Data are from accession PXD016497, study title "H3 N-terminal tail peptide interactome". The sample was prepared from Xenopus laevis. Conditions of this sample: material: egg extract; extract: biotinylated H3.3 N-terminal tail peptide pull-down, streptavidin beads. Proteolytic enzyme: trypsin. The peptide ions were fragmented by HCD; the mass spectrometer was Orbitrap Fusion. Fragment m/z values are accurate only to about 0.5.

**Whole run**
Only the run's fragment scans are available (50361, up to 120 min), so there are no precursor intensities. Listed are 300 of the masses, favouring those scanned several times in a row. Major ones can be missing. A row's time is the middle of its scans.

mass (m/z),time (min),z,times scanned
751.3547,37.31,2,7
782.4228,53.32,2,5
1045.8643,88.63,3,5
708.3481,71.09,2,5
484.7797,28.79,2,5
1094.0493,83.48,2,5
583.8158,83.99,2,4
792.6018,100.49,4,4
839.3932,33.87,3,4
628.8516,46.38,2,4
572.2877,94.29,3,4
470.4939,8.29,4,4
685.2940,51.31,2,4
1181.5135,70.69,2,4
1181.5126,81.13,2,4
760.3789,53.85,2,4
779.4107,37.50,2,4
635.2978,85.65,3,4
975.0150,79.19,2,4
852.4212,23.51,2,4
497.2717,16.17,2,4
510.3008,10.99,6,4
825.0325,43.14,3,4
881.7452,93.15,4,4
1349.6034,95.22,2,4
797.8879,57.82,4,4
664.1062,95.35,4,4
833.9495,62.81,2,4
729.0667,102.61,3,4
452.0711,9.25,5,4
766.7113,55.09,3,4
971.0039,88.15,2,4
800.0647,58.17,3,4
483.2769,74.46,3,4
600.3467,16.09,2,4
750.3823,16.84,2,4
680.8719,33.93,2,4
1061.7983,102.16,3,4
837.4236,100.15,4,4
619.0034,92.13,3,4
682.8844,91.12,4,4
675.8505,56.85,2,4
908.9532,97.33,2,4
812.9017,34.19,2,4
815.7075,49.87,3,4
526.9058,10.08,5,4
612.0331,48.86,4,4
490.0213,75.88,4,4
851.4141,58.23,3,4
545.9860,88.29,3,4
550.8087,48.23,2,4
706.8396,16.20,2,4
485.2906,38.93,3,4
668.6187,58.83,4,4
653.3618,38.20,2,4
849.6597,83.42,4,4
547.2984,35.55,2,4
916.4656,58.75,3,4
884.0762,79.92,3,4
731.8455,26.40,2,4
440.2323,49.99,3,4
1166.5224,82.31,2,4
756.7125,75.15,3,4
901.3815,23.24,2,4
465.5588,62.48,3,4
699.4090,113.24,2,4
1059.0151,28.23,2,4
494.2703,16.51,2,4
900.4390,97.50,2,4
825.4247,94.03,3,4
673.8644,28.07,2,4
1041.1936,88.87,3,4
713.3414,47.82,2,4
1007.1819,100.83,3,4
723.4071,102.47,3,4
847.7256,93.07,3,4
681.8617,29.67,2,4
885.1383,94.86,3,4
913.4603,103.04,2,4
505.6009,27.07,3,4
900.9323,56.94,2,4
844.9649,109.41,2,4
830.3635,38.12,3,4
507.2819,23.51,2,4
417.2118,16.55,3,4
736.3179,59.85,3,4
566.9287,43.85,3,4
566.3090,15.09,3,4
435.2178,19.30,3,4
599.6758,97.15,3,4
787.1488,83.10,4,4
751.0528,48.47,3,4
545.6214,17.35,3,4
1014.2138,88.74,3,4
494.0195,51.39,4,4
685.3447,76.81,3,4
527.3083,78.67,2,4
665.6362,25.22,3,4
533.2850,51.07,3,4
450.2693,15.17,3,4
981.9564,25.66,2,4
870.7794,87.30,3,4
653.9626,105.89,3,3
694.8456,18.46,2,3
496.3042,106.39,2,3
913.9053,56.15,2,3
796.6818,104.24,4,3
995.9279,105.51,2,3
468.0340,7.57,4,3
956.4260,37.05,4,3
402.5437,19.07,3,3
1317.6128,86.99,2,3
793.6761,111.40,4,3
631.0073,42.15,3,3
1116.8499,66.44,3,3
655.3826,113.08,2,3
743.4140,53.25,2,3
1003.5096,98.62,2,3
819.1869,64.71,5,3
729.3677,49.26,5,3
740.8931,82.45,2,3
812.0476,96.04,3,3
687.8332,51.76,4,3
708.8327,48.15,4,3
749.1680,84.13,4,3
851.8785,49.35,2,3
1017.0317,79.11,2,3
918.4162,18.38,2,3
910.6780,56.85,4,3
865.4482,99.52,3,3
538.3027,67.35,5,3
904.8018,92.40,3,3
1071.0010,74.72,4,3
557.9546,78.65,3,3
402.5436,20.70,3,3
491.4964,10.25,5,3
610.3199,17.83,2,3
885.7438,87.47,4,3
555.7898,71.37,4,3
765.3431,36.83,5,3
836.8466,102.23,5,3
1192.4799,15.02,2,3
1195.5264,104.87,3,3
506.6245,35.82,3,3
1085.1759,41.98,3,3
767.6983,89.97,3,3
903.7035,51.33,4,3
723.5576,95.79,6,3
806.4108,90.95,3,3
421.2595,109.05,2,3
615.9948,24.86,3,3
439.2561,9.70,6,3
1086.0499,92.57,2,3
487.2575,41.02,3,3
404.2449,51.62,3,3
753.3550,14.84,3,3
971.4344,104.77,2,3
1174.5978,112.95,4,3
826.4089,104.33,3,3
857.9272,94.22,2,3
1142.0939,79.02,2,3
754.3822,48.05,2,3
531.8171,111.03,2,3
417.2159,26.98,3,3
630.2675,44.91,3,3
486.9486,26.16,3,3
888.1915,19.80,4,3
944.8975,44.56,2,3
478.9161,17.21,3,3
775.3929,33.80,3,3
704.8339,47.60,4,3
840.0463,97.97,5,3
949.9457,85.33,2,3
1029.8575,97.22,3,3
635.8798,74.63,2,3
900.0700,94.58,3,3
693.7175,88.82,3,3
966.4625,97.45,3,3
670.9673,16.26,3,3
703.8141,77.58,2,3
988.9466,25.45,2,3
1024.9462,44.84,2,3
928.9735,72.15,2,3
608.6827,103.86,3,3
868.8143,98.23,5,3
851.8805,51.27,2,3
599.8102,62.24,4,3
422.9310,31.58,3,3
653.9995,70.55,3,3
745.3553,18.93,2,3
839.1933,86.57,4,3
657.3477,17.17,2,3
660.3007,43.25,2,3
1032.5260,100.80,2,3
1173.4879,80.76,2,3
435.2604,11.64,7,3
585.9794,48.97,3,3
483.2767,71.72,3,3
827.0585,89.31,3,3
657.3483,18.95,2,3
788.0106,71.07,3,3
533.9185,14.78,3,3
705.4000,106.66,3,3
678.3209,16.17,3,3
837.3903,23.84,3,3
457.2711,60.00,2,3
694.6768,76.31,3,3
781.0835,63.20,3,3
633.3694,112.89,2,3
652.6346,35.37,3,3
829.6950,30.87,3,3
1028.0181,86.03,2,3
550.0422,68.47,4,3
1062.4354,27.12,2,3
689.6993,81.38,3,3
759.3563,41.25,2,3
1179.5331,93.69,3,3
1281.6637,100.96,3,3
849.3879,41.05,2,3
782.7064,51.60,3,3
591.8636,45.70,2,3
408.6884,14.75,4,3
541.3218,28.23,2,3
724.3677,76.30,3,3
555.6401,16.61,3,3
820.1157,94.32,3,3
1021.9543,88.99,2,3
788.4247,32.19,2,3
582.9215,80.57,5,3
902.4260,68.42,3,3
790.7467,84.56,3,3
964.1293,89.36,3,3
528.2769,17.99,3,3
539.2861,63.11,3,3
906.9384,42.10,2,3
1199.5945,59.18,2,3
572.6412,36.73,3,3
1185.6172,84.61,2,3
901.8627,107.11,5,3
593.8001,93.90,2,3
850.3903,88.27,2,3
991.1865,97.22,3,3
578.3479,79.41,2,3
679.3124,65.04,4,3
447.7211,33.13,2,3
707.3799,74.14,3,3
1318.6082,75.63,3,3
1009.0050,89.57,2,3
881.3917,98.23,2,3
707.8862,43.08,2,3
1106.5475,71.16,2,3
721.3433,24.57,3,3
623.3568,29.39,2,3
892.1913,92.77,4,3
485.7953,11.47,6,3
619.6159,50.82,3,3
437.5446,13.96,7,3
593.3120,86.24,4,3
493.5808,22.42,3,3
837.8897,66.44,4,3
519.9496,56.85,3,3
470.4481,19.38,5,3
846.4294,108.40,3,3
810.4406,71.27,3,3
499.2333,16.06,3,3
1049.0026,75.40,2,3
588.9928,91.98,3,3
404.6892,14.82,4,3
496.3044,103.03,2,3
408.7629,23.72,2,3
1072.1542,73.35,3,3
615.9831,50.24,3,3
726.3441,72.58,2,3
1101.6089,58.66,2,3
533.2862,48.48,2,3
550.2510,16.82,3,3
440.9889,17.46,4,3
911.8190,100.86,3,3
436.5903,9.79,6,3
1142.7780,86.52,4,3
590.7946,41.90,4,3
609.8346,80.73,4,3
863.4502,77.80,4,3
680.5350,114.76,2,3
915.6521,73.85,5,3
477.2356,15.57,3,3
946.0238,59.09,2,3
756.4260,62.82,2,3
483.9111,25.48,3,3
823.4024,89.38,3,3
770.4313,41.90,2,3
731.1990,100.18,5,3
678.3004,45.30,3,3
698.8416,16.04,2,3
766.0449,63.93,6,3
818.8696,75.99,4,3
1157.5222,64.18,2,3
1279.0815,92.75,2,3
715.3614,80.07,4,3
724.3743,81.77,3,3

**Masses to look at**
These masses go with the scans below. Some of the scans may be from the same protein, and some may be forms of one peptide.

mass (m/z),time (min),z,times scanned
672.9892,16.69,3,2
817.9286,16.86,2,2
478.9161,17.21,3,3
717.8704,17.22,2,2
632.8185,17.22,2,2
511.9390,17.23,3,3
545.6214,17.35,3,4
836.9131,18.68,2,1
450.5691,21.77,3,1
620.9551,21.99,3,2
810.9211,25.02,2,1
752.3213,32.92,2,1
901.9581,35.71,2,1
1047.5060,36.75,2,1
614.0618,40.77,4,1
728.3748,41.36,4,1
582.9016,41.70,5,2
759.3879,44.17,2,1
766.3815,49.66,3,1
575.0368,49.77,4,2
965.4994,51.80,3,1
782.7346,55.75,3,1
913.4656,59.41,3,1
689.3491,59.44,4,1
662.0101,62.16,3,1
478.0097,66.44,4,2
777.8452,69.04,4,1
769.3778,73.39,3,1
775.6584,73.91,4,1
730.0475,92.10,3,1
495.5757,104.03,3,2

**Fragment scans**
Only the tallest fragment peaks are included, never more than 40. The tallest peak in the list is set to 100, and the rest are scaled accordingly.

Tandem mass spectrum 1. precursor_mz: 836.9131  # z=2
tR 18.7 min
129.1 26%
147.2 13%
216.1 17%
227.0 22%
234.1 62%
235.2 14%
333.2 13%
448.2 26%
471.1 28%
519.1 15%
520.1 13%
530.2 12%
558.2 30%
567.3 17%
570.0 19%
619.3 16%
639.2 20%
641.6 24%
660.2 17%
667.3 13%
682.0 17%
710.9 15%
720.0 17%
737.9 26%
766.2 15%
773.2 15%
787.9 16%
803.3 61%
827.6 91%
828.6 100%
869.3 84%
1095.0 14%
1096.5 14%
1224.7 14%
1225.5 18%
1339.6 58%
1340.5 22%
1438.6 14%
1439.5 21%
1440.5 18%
First choice: QSRGETPLPEEDVSK with an M+1 precursor 98%
From: Eukaryotic translation initiation factor 3 subunit H (EIF3H, A0A974CPR7)
Marked peaks:
827.6  precursor-H2O 2+
869.3  b8
234.1  y2
803.3  y7
1339.6  b12
558.2  b5
448.2  y4
129.1  y1-H2O
1340.5  b12 iso1
1225.5  y11-H2O
216.1  b2
720.0  b13 2+ or y13-H2O 2+
1096.5  y10-H2O
1438.6  b13
1224.7  b11
333.2  y3
147.2  y1
530.2  a5

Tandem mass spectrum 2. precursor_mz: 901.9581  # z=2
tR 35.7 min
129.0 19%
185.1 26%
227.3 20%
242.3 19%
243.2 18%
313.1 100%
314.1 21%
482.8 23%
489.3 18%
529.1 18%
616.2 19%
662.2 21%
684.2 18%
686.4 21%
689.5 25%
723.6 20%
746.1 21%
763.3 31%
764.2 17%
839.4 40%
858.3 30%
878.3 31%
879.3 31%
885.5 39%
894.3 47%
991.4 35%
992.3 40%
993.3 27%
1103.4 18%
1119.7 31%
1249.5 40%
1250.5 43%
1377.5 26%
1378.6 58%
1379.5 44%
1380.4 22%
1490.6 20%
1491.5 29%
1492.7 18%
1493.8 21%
First choice: IAQLEEQLDTETKER 99%
From: Myosin-9 (myh9.L, O93522)
Marked peaks:
313.1  b3
991.4  y8
763.3  y6
878.3  y7
1377.5  y11
185.1  b2
689.5  y11 2+
746.1  y12 2+
662.2  y5
1490.6  y12
684.2  b6
764.2  y6 iso1

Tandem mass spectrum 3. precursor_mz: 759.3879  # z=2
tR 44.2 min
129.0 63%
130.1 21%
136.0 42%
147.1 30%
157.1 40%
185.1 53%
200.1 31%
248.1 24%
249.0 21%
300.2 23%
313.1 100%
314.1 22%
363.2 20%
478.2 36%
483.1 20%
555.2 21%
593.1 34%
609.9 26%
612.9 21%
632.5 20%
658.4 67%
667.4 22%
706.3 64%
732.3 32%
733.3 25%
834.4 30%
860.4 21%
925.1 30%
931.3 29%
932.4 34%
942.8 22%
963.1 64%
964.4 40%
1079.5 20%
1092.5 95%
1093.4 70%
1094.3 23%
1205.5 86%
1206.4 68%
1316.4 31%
Against scan 2, the neutral mass is about 285.14 Da lighter. The peaks in common include scan 2's b2 and b3. Shifted by that mass: scan 2's y6 to 478.2 (y4 here), y7 to 593.1 (y5 here), y8 to 706.3 (y6 here), y11 to 1092.5 (y9 here), y12 to 1205.5 (y10 here).
First choice: IAQLEEQLDTETK 99%
From: Myosin-9 (myh9.L, O93522)
Marked peaks:
313.1  b3
1092.5  y9
1205.5  y10
1093.4  y9 iso1
1206.4  y10 iso1
963.1  y8
706.3  y6
129.0  y1-H2O
185.1  b2
157.1  a2
478.2  y4
593.1  y5
147.1  y1
834.4  y7
248.1  y2
667.4  y11 2+ or b6-NH3
555.2  b5

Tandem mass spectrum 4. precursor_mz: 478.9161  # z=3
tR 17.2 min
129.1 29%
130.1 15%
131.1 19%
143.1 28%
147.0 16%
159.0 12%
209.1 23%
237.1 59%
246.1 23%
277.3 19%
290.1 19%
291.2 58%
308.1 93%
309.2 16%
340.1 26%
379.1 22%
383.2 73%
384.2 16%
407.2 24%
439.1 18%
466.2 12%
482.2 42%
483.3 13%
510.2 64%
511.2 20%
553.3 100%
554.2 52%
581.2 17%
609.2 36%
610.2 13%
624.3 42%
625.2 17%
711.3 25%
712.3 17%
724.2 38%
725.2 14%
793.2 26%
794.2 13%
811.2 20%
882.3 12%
First choice: AVHSDVDSAAVHVK 99%
From: Propionyl-CoA carboxylase alpha chain, mitochondrial (pcca.L, A0A1L8HH71)
Marked peaks:
553.3  y5
308.1  b3
383.2  y3
510.2  b5
624.3  y6
482.2  y4
724.2  b7
609.2  b6
129.1  y1-H2O
143.1  a2
711.3  y7
246.1  y2
811.2  b8
511.2  b5 iso1
290.1  b3-H2O
277.3  y5 2+
581.2  a6
625.2  y6 iso1
384.2  y3 iso1
147.0  y1
725.2  b7 iso1
610.2  b6 iso1
483.3  y4 iso1
882.3  b9

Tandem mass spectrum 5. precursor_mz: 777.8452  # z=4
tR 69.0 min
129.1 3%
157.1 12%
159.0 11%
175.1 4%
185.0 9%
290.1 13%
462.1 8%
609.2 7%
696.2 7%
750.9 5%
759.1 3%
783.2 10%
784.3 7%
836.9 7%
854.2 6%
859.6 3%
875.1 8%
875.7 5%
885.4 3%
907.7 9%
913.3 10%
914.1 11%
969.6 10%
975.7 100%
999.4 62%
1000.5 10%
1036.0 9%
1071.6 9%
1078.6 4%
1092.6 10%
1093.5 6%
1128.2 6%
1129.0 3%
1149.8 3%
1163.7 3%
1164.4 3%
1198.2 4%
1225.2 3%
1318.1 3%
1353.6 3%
First choice: IAWDDEETREGFRFSSQEAASSFGDDR 99%
From: Propionyl-CoA carboxylase alpha chain, mitochondrial (pcca.L, A0A1L8HH71)
Marked peaks:
975.7  y25 3+
999.4  y26 3+
290.1  y2
157.1  a2 or y1-H2O
159.0  immonium W
783.2  y7
1092.6  b18 2+
913.3  y24 3+
907.7  y24-H2O 3+ or y24-NH3 3+
185.0  b2
462.1  y4
875.1  y23 3+
836.9  y22 3+
609.2  y5
784.3  y7 iso1
696.2  y6
854.2  y8
1128.2  b19 2+
750.9  y20 3+
175.1  y1
1164.4  y11-H2O
1163.7  b20 2+

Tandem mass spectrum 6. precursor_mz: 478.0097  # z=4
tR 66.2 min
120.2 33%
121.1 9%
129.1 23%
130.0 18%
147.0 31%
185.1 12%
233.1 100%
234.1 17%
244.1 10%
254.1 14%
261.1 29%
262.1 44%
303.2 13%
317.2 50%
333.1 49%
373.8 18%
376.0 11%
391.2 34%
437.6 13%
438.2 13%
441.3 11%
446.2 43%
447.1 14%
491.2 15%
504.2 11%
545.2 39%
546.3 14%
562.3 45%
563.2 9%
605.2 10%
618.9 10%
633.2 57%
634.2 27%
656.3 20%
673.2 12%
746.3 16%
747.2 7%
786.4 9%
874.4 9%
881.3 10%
First choice: FIDDPRHIEIQVLADK 99%
From: Propionyl-CoA carboxylase alpha chain, mitochondrial (pcca.L, A0A1L8HH71)
Marked peaks:
233.1  a2
333.1  y3
562.3  b9 2+
262.1  y2
446.2  y4
545.2  y5
120.2  immonium F
147.0  y1
261.1  b2
129.1  y1-H2O
656.3  y6-NH3
491.2  b4
546.3  y5 iso1
447.1  y4 iso1
673.2  y6
376.0  b3
441.3  b7 2+ or y11 3+
244.1  y2-H2O or b2-NH3
881.3  b7 or y15 2+
618.9  b10 2+
786.4  y7

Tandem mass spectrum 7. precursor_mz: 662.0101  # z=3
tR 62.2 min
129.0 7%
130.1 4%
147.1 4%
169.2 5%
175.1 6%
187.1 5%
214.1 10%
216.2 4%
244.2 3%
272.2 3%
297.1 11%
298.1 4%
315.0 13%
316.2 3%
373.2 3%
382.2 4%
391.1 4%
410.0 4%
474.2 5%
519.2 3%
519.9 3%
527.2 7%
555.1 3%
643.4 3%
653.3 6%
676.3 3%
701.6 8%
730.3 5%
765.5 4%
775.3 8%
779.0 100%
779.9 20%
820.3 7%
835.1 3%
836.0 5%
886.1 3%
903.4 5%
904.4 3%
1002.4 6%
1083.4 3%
First choice: VNTIPGFD[Dehydrated]GVVKDADEAVR 80%
From: Propionyl-CoA carboxylase alpha chain, mitochondrial (pcca.L, A0A1L8HH71), if the peptide is right
Marked peaks:
779.0  y15 2+
315.0  b3
297.1  b3-H2O
214.1  b2
775.3  y7
820.3  b16 2+
175.1  y1
1002.4  y9
730.3  y14 2+
903.4  y8
474.2  y4
904.4  y8 iso1
886.1  y17 2+

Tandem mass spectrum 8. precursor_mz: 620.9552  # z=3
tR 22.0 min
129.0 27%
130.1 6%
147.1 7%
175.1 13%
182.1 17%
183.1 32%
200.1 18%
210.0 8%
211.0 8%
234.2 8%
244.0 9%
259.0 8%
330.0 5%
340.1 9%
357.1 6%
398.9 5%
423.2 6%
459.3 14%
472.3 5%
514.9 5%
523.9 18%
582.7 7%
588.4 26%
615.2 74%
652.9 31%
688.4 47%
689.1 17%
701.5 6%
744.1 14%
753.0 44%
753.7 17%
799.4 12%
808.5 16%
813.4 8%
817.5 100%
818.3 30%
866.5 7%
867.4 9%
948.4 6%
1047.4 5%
First choice: QVEEAEEEAQRANAMR 99%
From: Myosin-9 (myh9.L, O93522)
Marked peaks:
817.5  y14 2+
615.2  precursor-H2O 3+
688.4  y12 2+
753.0  y13 2+
652.9  y11 2+
588.4  y10 2+
523.9  y9 2+
200.1  a2
808.5  y14-H2O 2+
744.1  y13-H2O 2+
459.3  y8 2+ or y12 3+
175.1  y1
867.4  y15 2+
340.1  b3-NH3
211.0  b2-NH3
210.0  b2-H2O
701.5  y6-NH3
357.1  b3
514.9  y9-H2O 2+

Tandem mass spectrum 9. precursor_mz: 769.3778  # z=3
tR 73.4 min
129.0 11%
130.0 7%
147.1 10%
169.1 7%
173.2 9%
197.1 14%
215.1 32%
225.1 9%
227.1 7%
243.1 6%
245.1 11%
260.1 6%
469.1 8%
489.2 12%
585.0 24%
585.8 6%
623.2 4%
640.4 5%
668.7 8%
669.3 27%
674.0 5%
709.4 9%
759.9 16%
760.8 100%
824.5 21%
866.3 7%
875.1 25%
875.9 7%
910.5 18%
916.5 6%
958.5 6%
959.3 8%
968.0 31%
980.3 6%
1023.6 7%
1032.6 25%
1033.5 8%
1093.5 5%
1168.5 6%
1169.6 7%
First choice: ELEDATETAEIMNREVNTLK 99%
From: Myosin-9 (myh9.L, O93522)
Marked peaks:
215.1  a2
968.0  y17 2+
875.1  y15 2+
1032.6  y18 2+
824.5  y14 2+
910.5  y16 2+
759.9  y13 2+
129.0  y1-H2O
147.1  y1
709.4  y12 2+
225.1  b2-H2O
469.1  b4-H2O
1023.6  y18-H2O 2+
916.5  b16 2+
260.1  y2
243.1  b2
674.0  y11 2+

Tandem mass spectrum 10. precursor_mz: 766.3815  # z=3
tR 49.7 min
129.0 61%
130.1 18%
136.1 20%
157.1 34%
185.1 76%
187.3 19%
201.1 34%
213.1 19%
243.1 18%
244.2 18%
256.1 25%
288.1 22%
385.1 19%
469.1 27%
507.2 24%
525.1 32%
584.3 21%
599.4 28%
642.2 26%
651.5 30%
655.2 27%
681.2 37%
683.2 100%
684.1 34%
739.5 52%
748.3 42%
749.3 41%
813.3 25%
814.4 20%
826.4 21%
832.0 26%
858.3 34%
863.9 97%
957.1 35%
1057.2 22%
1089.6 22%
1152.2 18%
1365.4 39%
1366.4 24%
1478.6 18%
First choice: LAAESVTFIGPDTHAIHAM[Oxidation]GDK 90%
From: Propionyl-CoA carboxylase alpha chain, mitochondrial (pcca.L, A0A1L8HH71)
Marked peaks:
683.2  y13 2+
863.9  y16 2+
185.1  b2
129.0  y1-H2O
739.5  y14 2+
1365.4  y13
957.1  y18 2+
157.1  a2
858.3  y8
655.2  y12 2+
813.3  y15 2+
256.1  b3
1366.4  y13 iso1
1057.2  y20 2+
385.1  b4
244.2  y2-H2O
1478.6  y14

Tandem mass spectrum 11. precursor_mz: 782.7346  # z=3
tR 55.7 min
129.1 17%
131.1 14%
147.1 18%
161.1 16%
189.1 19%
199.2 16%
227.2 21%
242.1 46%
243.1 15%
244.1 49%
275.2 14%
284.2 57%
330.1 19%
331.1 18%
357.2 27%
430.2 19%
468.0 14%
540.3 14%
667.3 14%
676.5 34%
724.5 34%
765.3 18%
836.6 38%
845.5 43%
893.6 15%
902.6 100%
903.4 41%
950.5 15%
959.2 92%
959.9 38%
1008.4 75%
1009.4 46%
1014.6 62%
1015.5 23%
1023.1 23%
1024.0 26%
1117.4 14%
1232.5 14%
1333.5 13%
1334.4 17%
First choice: STLQIDQLNTDLTAERSNAQK 99%
From: Myosin-9 (myh9.L, O93522)
Marked peaks:
902.6  y16 2+
959.2  y17 2+
284.2  b3-H2O
724.5  y13 2+
1023.1  y18 2+
189.1  b2
430.2  b4
147.1  y1
129.1  y1-H2O
161.1  a2
893.6  y16-H2O 2+
950.5  y17-NH3 2+ or y17-H2O 2+
667.3  y12 2+
1117.4  y10
275.2  y2
1232.5  y11
1333.5  y12

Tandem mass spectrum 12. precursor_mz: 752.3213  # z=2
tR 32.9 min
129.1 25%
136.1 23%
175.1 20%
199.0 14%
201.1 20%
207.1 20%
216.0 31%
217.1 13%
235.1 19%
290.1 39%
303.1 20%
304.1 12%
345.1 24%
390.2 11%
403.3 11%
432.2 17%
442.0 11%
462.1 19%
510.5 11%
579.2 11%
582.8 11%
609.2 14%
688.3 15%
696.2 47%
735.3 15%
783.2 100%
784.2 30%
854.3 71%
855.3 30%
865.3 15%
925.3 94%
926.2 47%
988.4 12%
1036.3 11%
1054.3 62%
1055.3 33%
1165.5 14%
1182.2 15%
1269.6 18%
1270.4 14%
Compared with scan 5, the neutral mass is about 1604.72 Da lighter. The peaks in common include that scan's y1, y2, y4, y5, y6, y7 and y8.
First choice: FSSQEAASSFGDDR 99%
From: Propionyl-CoA carboxylase alpha chain, mitochondrial (pcca.L, A0A1L8HH71)
Marked peaks:
783.2  y7
925.3  y9
854.3  y8
1054.3  y10
696.2  y6
926.2  y9 iso1
290.1  y2
1055.3  y10 iso1
855.3  y8 iso1
784.2  y7 iso1
175.1  y1
207.1  a2
235.1  b2
462.1  y4
1269.6  y12
432.2  b4-H2O
1182.2  y11
1165.5  y11-NH3
1270.4  y12 iso1
609.2  y5
582.8  y11-H2O 2+
579.2  b5

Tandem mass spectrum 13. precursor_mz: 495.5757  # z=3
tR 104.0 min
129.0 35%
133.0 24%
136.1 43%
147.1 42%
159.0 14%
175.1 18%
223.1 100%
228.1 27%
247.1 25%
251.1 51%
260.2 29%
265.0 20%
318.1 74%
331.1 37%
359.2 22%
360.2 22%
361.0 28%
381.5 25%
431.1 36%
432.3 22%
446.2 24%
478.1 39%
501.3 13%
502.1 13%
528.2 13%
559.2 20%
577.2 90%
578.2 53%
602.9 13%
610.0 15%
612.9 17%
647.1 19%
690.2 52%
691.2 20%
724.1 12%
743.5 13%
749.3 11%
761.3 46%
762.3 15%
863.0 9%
First choice: SYLNMDAIMDAIK 99%
From: Propionyl-CoA carboxylase alpha chain, mitochondrial (pcca.L, A0A1L8HH71)
Marked peaks:
223.1  a2
577.2  y5
690.2  y6
251.1  b2
761.3  y7
136.1  immonium Y
147.1  y1
478.1  b4
331.1  y3
129.0  y1-H2O
260.2  y2
381.5  y7 2+
446.2  y4
691.2  y6 iso1
559.2  y5-H2O
762.3  y7 iso1
724.1  b6

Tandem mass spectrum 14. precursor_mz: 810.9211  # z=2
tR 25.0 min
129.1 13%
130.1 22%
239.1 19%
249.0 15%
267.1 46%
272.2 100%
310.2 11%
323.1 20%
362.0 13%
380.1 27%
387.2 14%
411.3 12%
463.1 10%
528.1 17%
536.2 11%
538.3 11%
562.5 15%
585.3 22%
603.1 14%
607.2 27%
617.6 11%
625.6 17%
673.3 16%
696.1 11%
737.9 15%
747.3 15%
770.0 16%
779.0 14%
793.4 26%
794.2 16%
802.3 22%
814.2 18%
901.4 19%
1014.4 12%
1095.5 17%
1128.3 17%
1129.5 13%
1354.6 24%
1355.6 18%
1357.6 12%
First choice: HELLNLSSSNHLEK 99%
From: Eukaryotic translation initiation factor 3 subunit H (EIF3H, A0A974CPR7)
Marked peaks:
267.1  b2
607.2  b5
380.1  b3
1354.6  y12
901.4  y8
239.1  a2
814.2  y7
1355.6  y12 iso1
1095.5  b10
673.3  b12 2+
249.0  b2-H2O
737.9  b13 2+
362.0  b3-H2O
129.1  y1-H2O
1014.4  y9

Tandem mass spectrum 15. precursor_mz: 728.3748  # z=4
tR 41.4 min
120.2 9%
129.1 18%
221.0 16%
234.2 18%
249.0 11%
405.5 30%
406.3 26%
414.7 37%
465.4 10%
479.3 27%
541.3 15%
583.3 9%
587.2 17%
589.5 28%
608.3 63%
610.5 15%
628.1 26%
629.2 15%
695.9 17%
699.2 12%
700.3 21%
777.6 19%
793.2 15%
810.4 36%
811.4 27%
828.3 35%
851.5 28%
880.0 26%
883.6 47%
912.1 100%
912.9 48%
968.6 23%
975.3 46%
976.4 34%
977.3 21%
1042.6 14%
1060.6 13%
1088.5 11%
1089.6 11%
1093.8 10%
First choice: RLAAESVTFIGPDTHAIHAM[Oxidation]GDKIESK 90%
From: Propionyl-CoA carboxylase alpha chain, mitochondrial (pcca.L, A0A1L8HH71)
Marked peaks:
912.1  y17 2+
608.3  y17 3+
883.6  y16 2+
975.3  b9
414.7  b8 2+
810.4  b8-H2O
828.3  b8
976.4  b9 iso1
589.5  y16 3+
628.1  b6
968.6  y18 2+
777.6  y14 2+
129.1  a1 or y1-H2O
234.2  y2
587.2  y5-NH3
541.3  b5
1088.5  b10
120.2  immonium F

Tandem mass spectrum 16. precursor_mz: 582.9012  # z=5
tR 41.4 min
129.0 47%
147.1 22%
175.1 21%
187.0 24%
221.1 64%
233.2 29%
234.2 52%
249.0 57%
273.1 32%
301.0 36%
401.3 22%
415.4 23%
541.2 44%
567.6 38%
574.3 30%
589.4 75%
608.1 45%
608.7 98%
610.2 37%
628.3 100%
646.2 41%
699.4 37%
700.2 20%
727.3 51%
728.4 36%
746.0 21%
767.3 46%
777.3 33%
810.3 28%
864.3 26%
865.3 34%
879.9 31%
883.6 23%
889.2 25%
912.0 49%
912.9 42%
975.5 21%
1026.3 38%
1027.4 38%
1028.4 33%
The same neutral mass as scan 15, at another charge and at about the same time. Shared peaks include scan 15's b5, b6, b9, y2, y14 2+, y16 2+, y16 3+ and y17 2+.
First choice: RLAAESVTFIGPDTHAIHAM[Oxidation]GDKIESK 90%
From: Propionyl-CoA carboxylase alpha chain, mitochondrial (pcca.L, A0A1L8HH71)
Marked peaks:
628.3  b6
589.4  y16 3+
234.2  y2
727.3  b7 or y13 2+
912.0  y17 2+
129.0  a1 or y1-H2O
541.2  b5
646.2  y18 3+
777.3  y14 2+
810.3  b8-H2O
883.6  y16 2+
147.1  y1
975.5  b9

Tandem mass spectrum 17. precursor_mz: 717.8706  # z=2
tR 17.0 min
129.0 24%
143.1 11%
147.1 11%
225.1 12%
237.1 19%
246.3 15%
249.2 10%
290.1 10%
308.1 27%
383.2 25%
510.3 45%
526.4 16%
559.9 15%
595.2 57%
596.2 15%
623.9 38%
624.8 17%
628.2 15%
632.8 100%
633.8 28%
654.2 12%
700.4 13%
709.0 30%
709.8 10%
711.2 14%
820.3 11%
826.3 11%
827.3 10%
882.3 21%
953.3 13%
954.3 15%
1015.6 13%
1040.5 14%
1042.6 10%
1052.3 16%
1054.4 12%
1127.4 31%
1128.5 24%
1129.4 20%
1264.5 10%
The same neutral mass as scan 4, at another charge and at about the same time. The peaks in common include that scan's b3, b5, b9, y1, y2, y3 and y7.
First choice: AVHSDVDSAAVHVK 99%
From: Propionyl-CoA carboxylase alpha chain, mitochondrial (pcca.L, A0A1L8HH71)
Marked peaks:
632.8  y12 2+
595.2  b12 2+
510.3  b5
623.9  y12-H2O 2+ or y6
1127.4  y11
709.0  precursor-H2O 2+
308.1  b3
383.2  y3
129.0  y1-H2O
1128.5  y11 iso1
882.3  b9
1052.3  b11
246.3  y2
1040.5  y10
711.2  y7
953.3  b10
826.3  y8
147.1  y1
143.1  a2
1264.5  y12
290.1  b3-H2O

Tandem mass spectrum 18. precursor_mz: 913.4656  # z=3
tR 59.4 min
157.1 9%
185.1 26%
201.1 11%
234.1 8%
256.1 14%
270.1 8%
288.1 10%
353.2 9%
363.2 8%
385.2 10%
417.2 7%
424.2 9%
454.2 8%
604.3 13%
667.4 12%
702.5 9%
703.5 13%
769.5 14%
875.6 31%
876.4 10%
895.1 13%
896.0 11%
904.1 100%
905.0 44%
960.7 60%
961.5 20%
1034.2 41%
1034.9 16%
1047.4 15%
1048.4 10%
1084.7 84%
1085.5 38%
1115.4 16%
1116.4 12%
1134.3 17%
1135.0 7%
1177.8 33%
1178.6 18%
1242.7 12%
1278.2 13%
Against scan 10, this peptide measures about 441.25 Da heavier. Shared peaks include scan 10's b2, b3 and b4. Moved by the same mass, divided by the ion's charge: that scan's y12 2+ to 875.6 (y16 2+ here), y13 2+ to 904.1 (y17 2+ here), y15 2+ to 1034.2 (y19 2+ here), y16 2+ to 1084.7 (y20 2+ here), y18 2+ to 1177.8 (y22 2+ here).
First choice: LAAESVTFIGPDTHAIHAMGDKIESK 99%
From: Propionyl-CoA carboxylase alpha chain, mitochondrial (pcca.L, A0A1L8HH71)
Marked peaks:
904.1  y17 2+
1084.7  y20 2+
960.7  y18 2+
1034.2  y19 2+
1177.8  y22 2+
875.6  y16 2+
185.1  b2
1134.3  y21 2+
1115.4  y10
256.1  b3
769.5  y14 2+
895.1  y17-H2O 2+
604.3  y5
1116.4  y10 iso1
385.2  b4
157.1  a2
234.1  y2
363.2  y3

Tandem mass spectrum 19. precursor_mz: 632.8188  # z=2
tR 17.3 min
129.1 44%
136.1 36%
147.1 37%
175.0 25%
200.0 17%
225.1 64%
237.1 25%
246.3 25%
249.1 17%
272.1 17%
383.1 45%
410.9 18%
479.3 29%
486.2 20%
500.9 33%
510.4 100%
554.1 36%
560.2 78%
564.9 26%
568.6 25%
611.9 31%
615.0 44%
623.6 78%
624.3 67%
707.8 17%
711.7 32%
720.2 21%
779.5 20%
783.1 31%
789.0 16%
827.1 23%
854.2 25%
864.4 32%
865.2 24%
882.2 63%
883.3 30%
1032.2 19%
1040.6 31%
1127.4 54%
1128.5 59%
Compared with scan 4, this peptide measures about 170.10 Da lighter. Recurring here: scan 4's y1, y2, y3 and y6. Shifted by that mass: scan 4's b7 to 554.1 (b5 here).
First choice: HSDVDSAAVHVK 99%
From: Propionyl-CoA carboxylase alpha chain, mitochondrial (pcca.L, A0A1L8HH71)
Marked peaks:
510.4  b10 2+
623.6  precursor-H2O 2+
624.3  y6
225.1  b2
882.2  b9
1127.4  y11
383.1  y3
129.1  y1-H2O
147.1  y1
554.1  b5
864.4  b9-H2O
1040.6  y10
783.1  b8
883.3  b9 iso1
246.3  y2
854.2  a9
410.9  a4

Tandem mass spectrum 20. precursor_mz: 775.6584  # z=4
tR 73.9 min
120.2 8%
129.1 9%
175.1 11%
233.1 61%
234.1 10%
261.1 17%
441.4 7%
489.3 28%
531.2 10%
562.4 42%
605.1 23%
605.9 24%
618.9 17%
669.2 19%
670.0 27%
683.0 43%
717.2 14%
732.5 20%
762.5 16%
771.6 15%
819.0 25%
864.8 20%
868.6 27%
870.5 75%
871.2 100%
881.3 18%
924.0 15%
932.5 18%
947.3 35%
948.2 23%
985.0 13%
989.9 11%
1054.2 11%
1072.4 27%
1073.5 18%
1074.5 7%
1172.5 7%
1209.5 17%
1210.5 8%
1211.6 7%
Relative to scan 6, the neutral mass is about 1190.59 Da heavier. The peaks in common include that scan's b2, b9 2+ and b10 2+.
First choice: FIDDPRHIEIQVLADKHGNALWLNER 99%
From: Propionyl-CoA carboxylase alpha chain, mitochondrial (pcca.L, A0A1L8HH71)
Marked peaks:
870.5  y22 3+
233.1  a2
683.0  b11 2+
562.4  b9 2+
947.3  y24 3+
868.6  y15 2+
1072.4  y9
819.0  y14 2+
732.5  b12 2+
1073.5  y9 iso1
881.3  b7
932.5  y16 2+
261.1  b2
1209.5  y10
618.9  b10 2+
762.5  y13 2+
717.2  y5
985.0  y25 3+
175.1  y1
531.2  y4
1210.5  y10 iso1
441.4  b7 2+

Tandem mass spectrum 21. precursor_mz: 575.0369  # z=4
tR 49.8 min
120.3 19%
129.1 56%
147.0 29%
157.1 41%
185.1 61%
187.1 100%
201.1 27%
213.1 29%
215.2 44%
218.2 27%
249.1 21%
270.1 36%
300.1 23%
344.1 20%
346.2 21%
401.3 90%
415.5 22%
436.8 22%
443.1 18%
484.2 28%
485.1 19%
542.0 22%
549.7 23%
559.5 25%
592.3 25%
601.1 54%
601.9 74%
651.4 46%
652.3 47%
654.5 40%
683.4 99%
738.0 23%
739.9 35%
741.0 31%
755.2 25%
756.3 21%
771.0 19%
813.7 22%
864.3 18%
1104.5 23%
The same neutral mass as scan 10, at another charge and at about the same time. The peaks in common include scan 10's b2, y13 2+, y14 2+, y15 2+ and y16 2+.
First choice: LAAESVTFIGPDTHAIHAM[Oxidation]GDK 90%
From: Propionyl-CoA carboxylase alpha chain, mitochondrial (pcca.L, A0A1L8HH71)
Marked peaks:
683.4  y13 2+
185.1  b2
129.1  y1-H2O
601.1  b12 2+
652.3  b13 2+
157.1  a2
739.9  y14 2+
147.0  y1
592.3  b12-H2O 2+
813.7  y15 2+
120.3  immonium F
864.3  y16 2+

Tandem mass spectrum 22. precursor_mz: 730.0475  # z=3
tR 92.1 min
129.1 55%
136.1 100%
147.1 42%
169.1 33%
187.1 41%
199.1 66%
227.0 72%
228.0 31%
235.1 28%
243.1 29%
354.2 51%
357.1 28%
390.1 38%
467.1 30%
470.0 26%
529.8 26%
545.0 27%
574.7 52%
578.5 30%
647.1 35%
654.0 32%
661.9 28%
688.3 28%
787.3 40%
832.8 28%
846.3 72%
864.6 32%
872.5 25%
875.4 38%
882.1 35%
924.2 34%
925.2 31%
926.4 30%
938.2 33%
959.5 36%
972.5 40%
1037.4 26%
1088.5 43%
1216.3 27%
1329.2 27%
First choice: LLYVQELLEDGQVEQFHK 90%
From: Actin-related protein 5 (actr5.S, A0A974H0R2)
Marked peaks:
136.1  immonium Y
227.0  b2
199.1  a2
129.1  y1-H2O
147.1  y1
787.3  y6
972.5  b8 or y8
390.1  b3
688.3  y5
1216.3  y10 or b10

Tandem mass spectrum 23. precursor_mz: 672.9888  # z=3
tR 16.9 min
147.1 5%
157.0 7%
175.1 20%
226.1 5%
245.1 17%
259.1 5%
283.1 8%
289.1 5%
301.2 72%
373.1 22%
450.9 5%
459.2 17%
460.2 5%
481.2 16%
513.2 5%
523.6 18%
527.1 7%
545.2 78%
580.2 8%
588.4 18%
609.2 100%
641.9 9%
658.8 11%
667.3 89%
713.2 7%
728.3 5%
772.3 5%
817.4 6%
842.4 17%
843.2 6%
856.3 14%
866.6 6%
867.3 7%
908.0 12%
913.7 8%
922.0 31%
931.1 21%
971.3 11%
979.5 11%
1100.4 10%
Against scan 8, the neutral mass is about 156.10 Da heavier. Recurring here: scan 8's y1, y9 2+, y10 2+, y14 2+ and y15 2+. Moved by the same mass: scan 8's b3 to 513.2 (b4 here).
First choice: RQVEEAEEEAQRANAMR 99%
From: Myosin-9 (myh9.L, O93522)
Marked peaks:
667.3  precursor-H2O 3+
545.2  y14 3+ or y5-NH3
922.0  b16 2+
931.1  y16 2+
175.1  y1
523.6  y9 2+
588.4  y10 2+
459.2  y8 2+ or y12 3+
842.4  b7
856.3  b15 2+
971.3  b8
1100.4  b9
713.2  b6
157.0  y1-H2O
867.3  y15 2+
817.4  y14 2+
843.2  b7 iso1
513.2  b4
728.3  b12 2+
289.1  y2-NH3

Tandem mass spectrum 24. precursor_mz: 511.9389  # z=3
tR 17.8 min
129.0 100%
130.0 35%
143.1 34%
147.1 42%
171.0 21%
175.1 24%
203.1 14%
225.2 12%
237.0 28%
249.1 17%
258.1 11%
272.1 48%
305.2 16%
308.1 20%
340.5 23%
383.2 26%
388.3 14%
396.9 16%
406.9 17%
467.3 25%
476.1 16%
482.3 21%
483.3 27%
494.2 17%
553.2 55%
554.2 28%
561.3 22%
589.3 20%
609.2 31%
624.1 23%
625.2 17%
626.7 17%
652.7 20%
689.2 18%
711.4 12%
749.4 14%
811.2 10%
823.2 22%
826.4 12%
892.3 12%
Relative to scan 17, this peptide measures about 99.07 Da heavier. Recurring here: scan 17's y1, y3, y7 and y8. Shifted by that mass: that scan's b5 to 609.2 (b6 here).
First choice: VAVHSDVDSAAVHVK 99%
From: Propionyl-CoA carboxylase alpha chain, mitochondrial (pcca.L, A0A1L8HH71)
Marked peaks:
129.0  y1-H2O
553.2  y5
147.1  y1
143.1  a2
609.2  b6
383.2  y3
823.2  b8
171.0  b2
482.3  y4 or b10-H2O 2+
494.2  b5
476.1  b5-H2O
305.2  b6 2+
711.4  y7
892.3  b9-H2O
826.4  y8

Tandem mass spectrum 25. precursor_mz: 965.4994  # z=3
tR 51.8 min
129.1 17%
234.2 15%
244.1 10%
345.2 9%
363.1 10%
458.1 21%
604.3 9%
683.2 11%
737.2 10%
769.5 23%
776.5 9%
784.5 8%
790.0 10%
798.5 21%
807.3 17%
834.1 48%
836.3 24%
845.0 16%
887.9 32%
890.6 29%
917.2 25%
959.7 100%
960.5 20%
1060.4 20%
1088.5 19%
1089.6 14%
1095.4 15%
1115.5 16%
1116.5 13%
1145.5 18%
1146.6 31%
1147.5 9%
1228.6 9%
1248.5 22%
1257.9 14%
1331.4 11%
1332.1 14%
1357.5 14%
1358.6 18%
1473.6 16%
Against scan 18, this peptide measures about 156.10 Da heavier. Recurring here: scan 18's y2, y3, y5, y10 and y14 2+.
First choice: RLAAESVTFIGPDTHAIHAMGDKIESK 90%
From: Propionyl-CoA carboxylase alpha chain, mitochondrial (pcca.L, A0A1L8HH71)
Marked peaks:
959.7  precursor-H2O 3+
834.1  b16 2+
887.9  b25 3+
890.6  b17 2+
769.5  y14 2+
798.5  b15 2+
458.1  y4-H2O
1060.4  b20 2+ or a10
1088.5  b10 or b21 2+
1145.5  b11
129.1  a1 or y1-H2O
807.3  b23 3+
845.0  b24 3+
1115.5  y10
234.2  y2
1357.5  b13
1257.9  b24-H2O 2+ or b24-NH3 2+
1116.5  y10 iso1
1331.4  b25 2+
363.1  y3
604.3  y5
1228.6  y11
776.5  y7
345.2  y3-H2O

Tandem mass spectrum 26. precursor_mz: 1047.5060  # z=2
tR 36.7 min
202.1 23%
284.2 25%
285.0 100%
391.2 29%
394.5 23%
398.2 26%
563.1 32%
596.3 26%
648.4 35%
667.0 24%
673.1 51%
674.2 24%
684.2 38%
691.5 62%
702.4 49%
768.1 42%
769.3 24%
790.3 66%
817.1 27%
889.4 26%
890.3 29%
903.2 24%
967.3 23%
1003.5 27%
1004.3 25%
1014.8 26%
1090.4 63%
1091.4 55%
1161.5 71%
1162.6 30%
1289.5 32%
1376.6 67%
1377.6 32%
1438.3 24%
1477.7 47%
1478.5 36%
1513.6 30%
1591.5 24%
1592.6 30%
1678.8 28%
First choice: NSTISNTSQASNVVQTAESR 99%
From: tRNA (guanine(27)-N(2))-dimethyltransferase (trmt1l.S, A0A8J1N1V7)
Marked peaks:
285.0  b3-H2O
1161.5  y11
1376.6  y13
790.3  y7
1090.4  y10
691.5  y6
1477.7  y14
1478.5  y14 iso1
563.1  y5
1289.5  y12
1377.6  y13 iso1
1513.6  b15-H2O
1162.6  y11 iso1
391.2  y3
1678.8  y16
1003.5  y9
889.4  y8
398.2  b4-H2O
1591.5  y15
202.1  b2

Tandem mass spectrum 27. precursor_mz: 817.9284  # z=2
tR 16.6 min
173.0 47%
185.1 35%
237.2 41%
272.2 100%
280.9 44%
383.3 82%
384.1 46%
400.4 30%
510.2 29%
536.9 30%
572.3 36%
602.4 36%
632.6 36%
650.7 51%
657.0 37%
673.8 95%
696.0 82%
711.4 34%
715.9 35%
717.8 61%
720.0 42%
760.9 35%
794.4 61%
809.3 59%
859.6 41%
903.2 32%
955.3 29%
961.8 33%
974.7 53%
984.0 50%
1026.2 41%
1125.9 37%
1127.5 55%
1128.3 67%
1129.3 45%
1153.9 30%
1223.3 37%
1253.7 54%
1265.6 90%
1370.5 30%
Compared with scan 24, this peptide measures about 101.05 Da heavier. The peaks in common include that scan's y3 and y7. Shifted by that mass: scan 24's b2 to 272.2 (b3 here).
First choice: TVAVHSDVDSAAVHVK 99%
From: Propionyl-CoA carboxylase alpha chain, mitochondrial (pcca.L, A0A1L8HH71)
Marked peaks:
272.2  b3
383.3  y3
717.8  y14 2+
1127.5  y11
173.0  a2
711.4  y7

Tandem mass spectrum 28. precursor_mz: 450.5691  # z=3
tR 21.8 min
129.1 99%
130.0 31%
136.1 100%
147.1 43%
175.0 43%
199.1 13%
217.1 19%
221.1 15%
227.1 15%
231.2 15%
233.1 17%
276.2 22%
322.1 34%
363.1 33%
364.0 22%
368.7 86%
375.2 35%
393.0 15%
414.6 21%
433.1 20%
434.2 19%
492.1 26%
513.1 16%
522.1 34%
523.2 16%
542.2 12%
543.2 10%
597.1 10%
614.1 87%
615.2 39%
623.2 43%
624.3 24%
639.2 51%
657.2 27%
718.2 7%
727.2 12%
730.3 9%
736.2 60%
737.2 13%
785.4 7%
First choice: RGGGGGGDITFVTR 99%
From: Myosin-9 (myh9.L, O93522)
Marked peaks:
136.1  b3 2+
129.1  a1
614.1  b8
368.7  y6 2+
736.2  y6
175.0  y1
623.2  y5
615.2  b8 iso1
375.2  y3
522.1  y4
276.2  y2
414.6  b10 2+
523.2  y4 iso1
737.2  y6 iso1
727.2  b9
597.1  y13 2+ or b8-NH3
718.2  y6-H2O

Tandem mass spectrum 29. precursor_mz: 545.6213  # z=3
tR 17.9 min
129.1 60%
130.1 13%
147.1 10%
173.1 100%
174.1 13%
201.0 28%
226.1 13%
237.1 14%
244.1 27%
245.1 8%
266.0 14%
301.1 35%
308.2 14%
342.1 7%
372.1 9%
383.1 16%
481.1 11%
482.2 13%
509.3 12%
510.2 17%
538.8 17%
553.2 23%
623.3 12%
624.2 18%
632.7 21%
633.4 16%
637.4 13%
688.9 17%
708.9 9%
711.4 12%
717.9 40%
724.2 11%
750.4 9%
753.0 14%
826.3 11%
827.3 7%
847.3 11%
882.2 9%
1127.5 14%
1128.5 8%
Same neutral mass as scan 27, in a different charge state. Shared peaks include scan 27's y3, y7, y11 and y14 2+.
First choice: TVAVHSDVDSAAVHVK 99%
From: Propionyl-CoA carboxylase alpha chain, mitochondrial (pcca.L, A0A1L8HH71)
Marked peaks:
173.1  a2
129.1  y1-H2O
717.9  y14 2+
201.0  b2
244.1  a3
553.2  y5
632.7  y12 2+
624.2  y6
383.1  y3
1127.5  y11
482.2  y4
711.4  y7
826.3  y8
147.1  y1
708.9  y14-H2O 2+
1128.5  y11 iso1
827.3  y8 iso1

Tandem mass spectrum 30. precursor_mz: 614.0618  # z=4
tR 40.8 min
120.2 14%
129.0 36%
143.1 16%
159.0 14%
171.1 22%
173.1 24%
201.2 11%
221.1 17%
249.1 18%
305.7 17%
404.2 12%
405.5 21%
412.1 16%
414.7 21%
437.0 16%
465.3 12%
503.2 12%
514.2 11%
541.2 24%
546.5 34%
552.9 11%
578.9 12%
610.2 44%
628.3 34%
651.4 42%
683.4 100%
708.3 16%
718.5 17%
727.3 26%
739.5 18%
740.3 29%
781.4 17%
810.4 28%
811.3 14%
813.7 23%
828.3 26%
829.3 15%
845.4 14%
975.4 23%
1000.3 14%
Relative to scan 10, the neutral mass is about 156.10 Da heavier. The peaks in common include that scan's y13 2+ and y15 2+. Shifted by that mass: that scan's b3 to 412.1 (b4 here), b4 to 541.2 (b5 here).
First choice: RLAAESVTFIGPDTHAIHAM[Oxidation]GDK 90%
From: Propionyl-CoA carboxylase alpha chain, mitochondrial (pcca.L, A0A1L8HH71)
Marked peaks:
683.4  y13 2+
610.2  b6-H2O
129.0  a1 or y1-H2O
628.3  b6
740.3  y14 2+
810.4  b8-H2O
727.3  b7
828.3  b8
541.2  b5
975.4  b9
813.7  y15 2+
171.1  b3 2+
414.7  b8 2+
437.0  y12 3+
412.1  b4
829.3  b8 iso1

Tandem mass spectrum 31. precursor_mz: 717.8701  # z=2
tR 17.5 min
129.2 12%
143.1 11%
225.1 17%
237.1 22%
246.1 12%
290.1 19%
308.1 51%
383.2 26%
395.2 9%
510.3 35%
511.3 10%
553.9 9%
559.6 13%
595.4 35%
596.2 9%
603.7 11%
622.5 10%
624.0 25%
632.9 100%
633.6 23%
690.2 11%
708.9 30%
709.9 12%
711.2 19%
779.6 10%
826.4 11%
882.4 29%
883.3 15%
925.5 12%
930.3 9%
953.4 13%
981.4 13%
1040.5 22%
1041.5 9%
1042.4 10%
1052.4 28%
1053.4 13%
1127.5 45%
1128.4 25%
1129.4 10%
Same neutral mass as scan 4, at another charge and at about the same time. Shared peaks include scan 4's b3, b5, b9, y2, y3 and y7.
First choice: AVHSDVDSAAVHVK 99%
From: Propionyl-CoA carboxylase alpha chain, mitochondrial (pcca.L, A0A1L8HH71)
Marked peaks:
632.9  y12 2+
308.1  b3
1127.5  y11
595.4  b12 2+
510.3  b5
708.9  precursor-H2O 2+
882.4  b9
1052.4  b11
383.2  y3
1128.4  y11 iso1
1040.5  y10
711.2  y7
290.1  b3-H2O
883.3  b9 iso1
953.4  b10
1053.4  b11 iso1
925.5  y9
246.1  y2
143.1  a2
826.4  y8
511.3  b5 iso1
395.2  b4
1041.5  y10 iso1

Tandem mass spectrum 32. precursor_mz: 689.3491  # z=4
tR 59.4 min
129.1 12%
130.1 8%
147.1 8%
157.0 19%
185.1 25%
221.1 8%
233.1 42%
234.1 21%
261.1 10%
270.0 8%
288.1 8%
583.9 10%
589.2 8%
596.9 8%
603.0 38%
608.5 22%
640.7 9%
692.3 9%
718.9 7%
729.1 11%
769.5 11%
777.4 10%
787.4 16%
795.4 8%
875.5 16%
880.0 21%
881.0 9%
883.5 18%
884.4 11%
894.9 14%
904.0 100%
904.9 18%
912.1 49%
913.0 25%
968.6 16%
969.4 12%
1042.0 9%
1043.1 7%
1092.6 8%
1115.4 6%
Against scan 18, this peptide measures about 15.99 Da heavier. The peaks in common include scan 18's b2. Shifted by that mass, divided by the ion's charge: that scan's y14 2+ to 777.4, y16 2+ to 883.5, y17 2+ to 912.1, y18 2+ to 968.6, y19 2+ to 1042.0.
First choice: LAAESVTFIGPDTHAIHAM[Oxidation]GDKIESK 90%
From: Propionyl-CoA carboxylase alpha chain, mitochondrial (pcca.L, A0A1L8HH71)
Marked peaks:
912.1  y17 2+
185.1  b2
608.5  y17 3+
157.0  a2
883.5  y16 2+
968.6  y18 2+
129.1  y1-H2O
777.4  y14 2+
1042.0  y19 2+
1092.6  y20 2+
147.1  y1
589.2  y16 3+

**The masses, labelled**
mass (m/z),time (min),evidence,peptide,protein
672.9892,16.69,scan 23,RQVEEAEEEAQRANAMR,myh9.L
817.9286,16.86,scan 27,TVAVHSDVDSAAVHVK,pcca.L
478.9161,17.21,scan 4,AVHSDVDSAAVHVK,pcca.L
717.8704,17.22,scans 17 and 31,AVHSDVDSAAVHVK,pcca.L
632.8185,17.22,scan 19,HSDVDSAAVHVK,pcca.L
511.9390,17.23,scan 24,VAVHSDVDSAAVHVK,pcca.L
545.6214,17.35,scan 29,TVAVHSDVDSAAVHVK,pcca.L
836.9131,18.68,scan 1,QSRGETPLPEEDVSK with an M+1 precursor,EIF3H
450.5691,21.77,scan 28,RGGGGGGDITFVTR,myh9.L
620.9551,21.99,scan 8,QVEEAEEEAQRANAMR,myh9.L
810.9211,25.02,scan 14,HELLNLSSSNHLEK,EIF3H
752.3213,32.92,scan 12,FSSQEAASSFGDDR,pcca.L
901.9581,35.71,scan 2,IAQLEEQLDTETKER,myh9.L
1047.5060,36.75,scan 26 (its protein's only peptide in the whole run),NSTISNTSQASNVVQTAESR,trmt1l.S (rests on one peptide)
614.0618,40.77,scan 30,RLAAESVTFIGPDTHAIHAM[Oxidation]GDK,pcca.L
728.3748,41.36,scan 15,RLAAESVTFIGPDTHAIHAM[Oxidation]GDKIESK,pcca.L
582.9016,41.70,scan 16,RLAAESVTFIGPDTHAIHAM[Oxidation]GDKIESK,pcca.L
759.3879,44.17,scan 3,IAQLEEQLDTETK,myh9.L
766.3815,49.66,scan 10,LAAESVTFIGPDTHAIHAM[Oxidation]GDK,pcca.L
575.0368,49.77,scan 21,LAAESVTFIGPDTHAIHAM[Oxidation]GDK,pcca.L
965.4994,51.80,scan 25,RLAAESVTFIGPDTHAIHAMGDKIESK,pcca.L
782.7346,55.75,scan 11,STLQIDQLNTDLTAERSNAQK,myh9.L
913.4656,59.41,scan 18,LAAESVTFIGPDTHAIHAMGDKIESK,pcca.L
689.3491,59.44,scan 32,LAAESVTFIGPDTHAIHAM[Oxidation]GDKIESK,pcca.L
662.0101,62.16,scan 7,VNTIPGFD[Dehydrated]GVVKDADEAVR (uncertain),"pcca.L, if the peptide is right"
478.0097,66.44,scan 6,FIDDPRHIEIQVLADK,pcca.L
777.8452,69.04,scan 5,IAWDDEETREGFRFSSQEAASSFGDDR,pcca.L
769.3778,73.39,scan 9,ELEDATETAEIMNREVNTLK,myh9.L
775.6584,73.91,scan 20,FIDDPRHIEIQVLADKHGNALWLNER,pcca.L
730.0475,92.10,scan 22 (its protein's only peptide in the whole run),LLYVQELLEDGQVEQFHK,actr5.S (rests on one peptide)
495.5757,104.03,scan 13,SYLNMDAIMDAIK,pcca.L

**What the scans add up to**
- Scans 1 and 14: 2 peptides of Eukaryotic translation initiation factor 3 subunit H (EIF3H, A0A974CPR7). These scans cover residues 210-223 and 271-285 of its 334 residues.
- Scans 2, 3, 8, 9, 11, 23 and 28: 7 peptides of Myosin-9 (myh9.L, O93522). These scans cover residues 1755-1775, 1816-1830, 1877-1893, 1899-1918 and 1923-1936 of its 1964 residues.
- Scans 4, 5, 6, 10, 12, 13, 15, 16, 17, 18, 19, 20, 21, 24, 25, 27, 29, 30, 31 and 32: 13 peptides of Propionyl-CoA carboxylase alpha chain, mitochondrial (pcca.L, A0A1L8HH71). These scans cover residues 85-100, 116-128, 151-177, 227-253 and 259-284 of its 724 residues. Scan 7 may belong here too.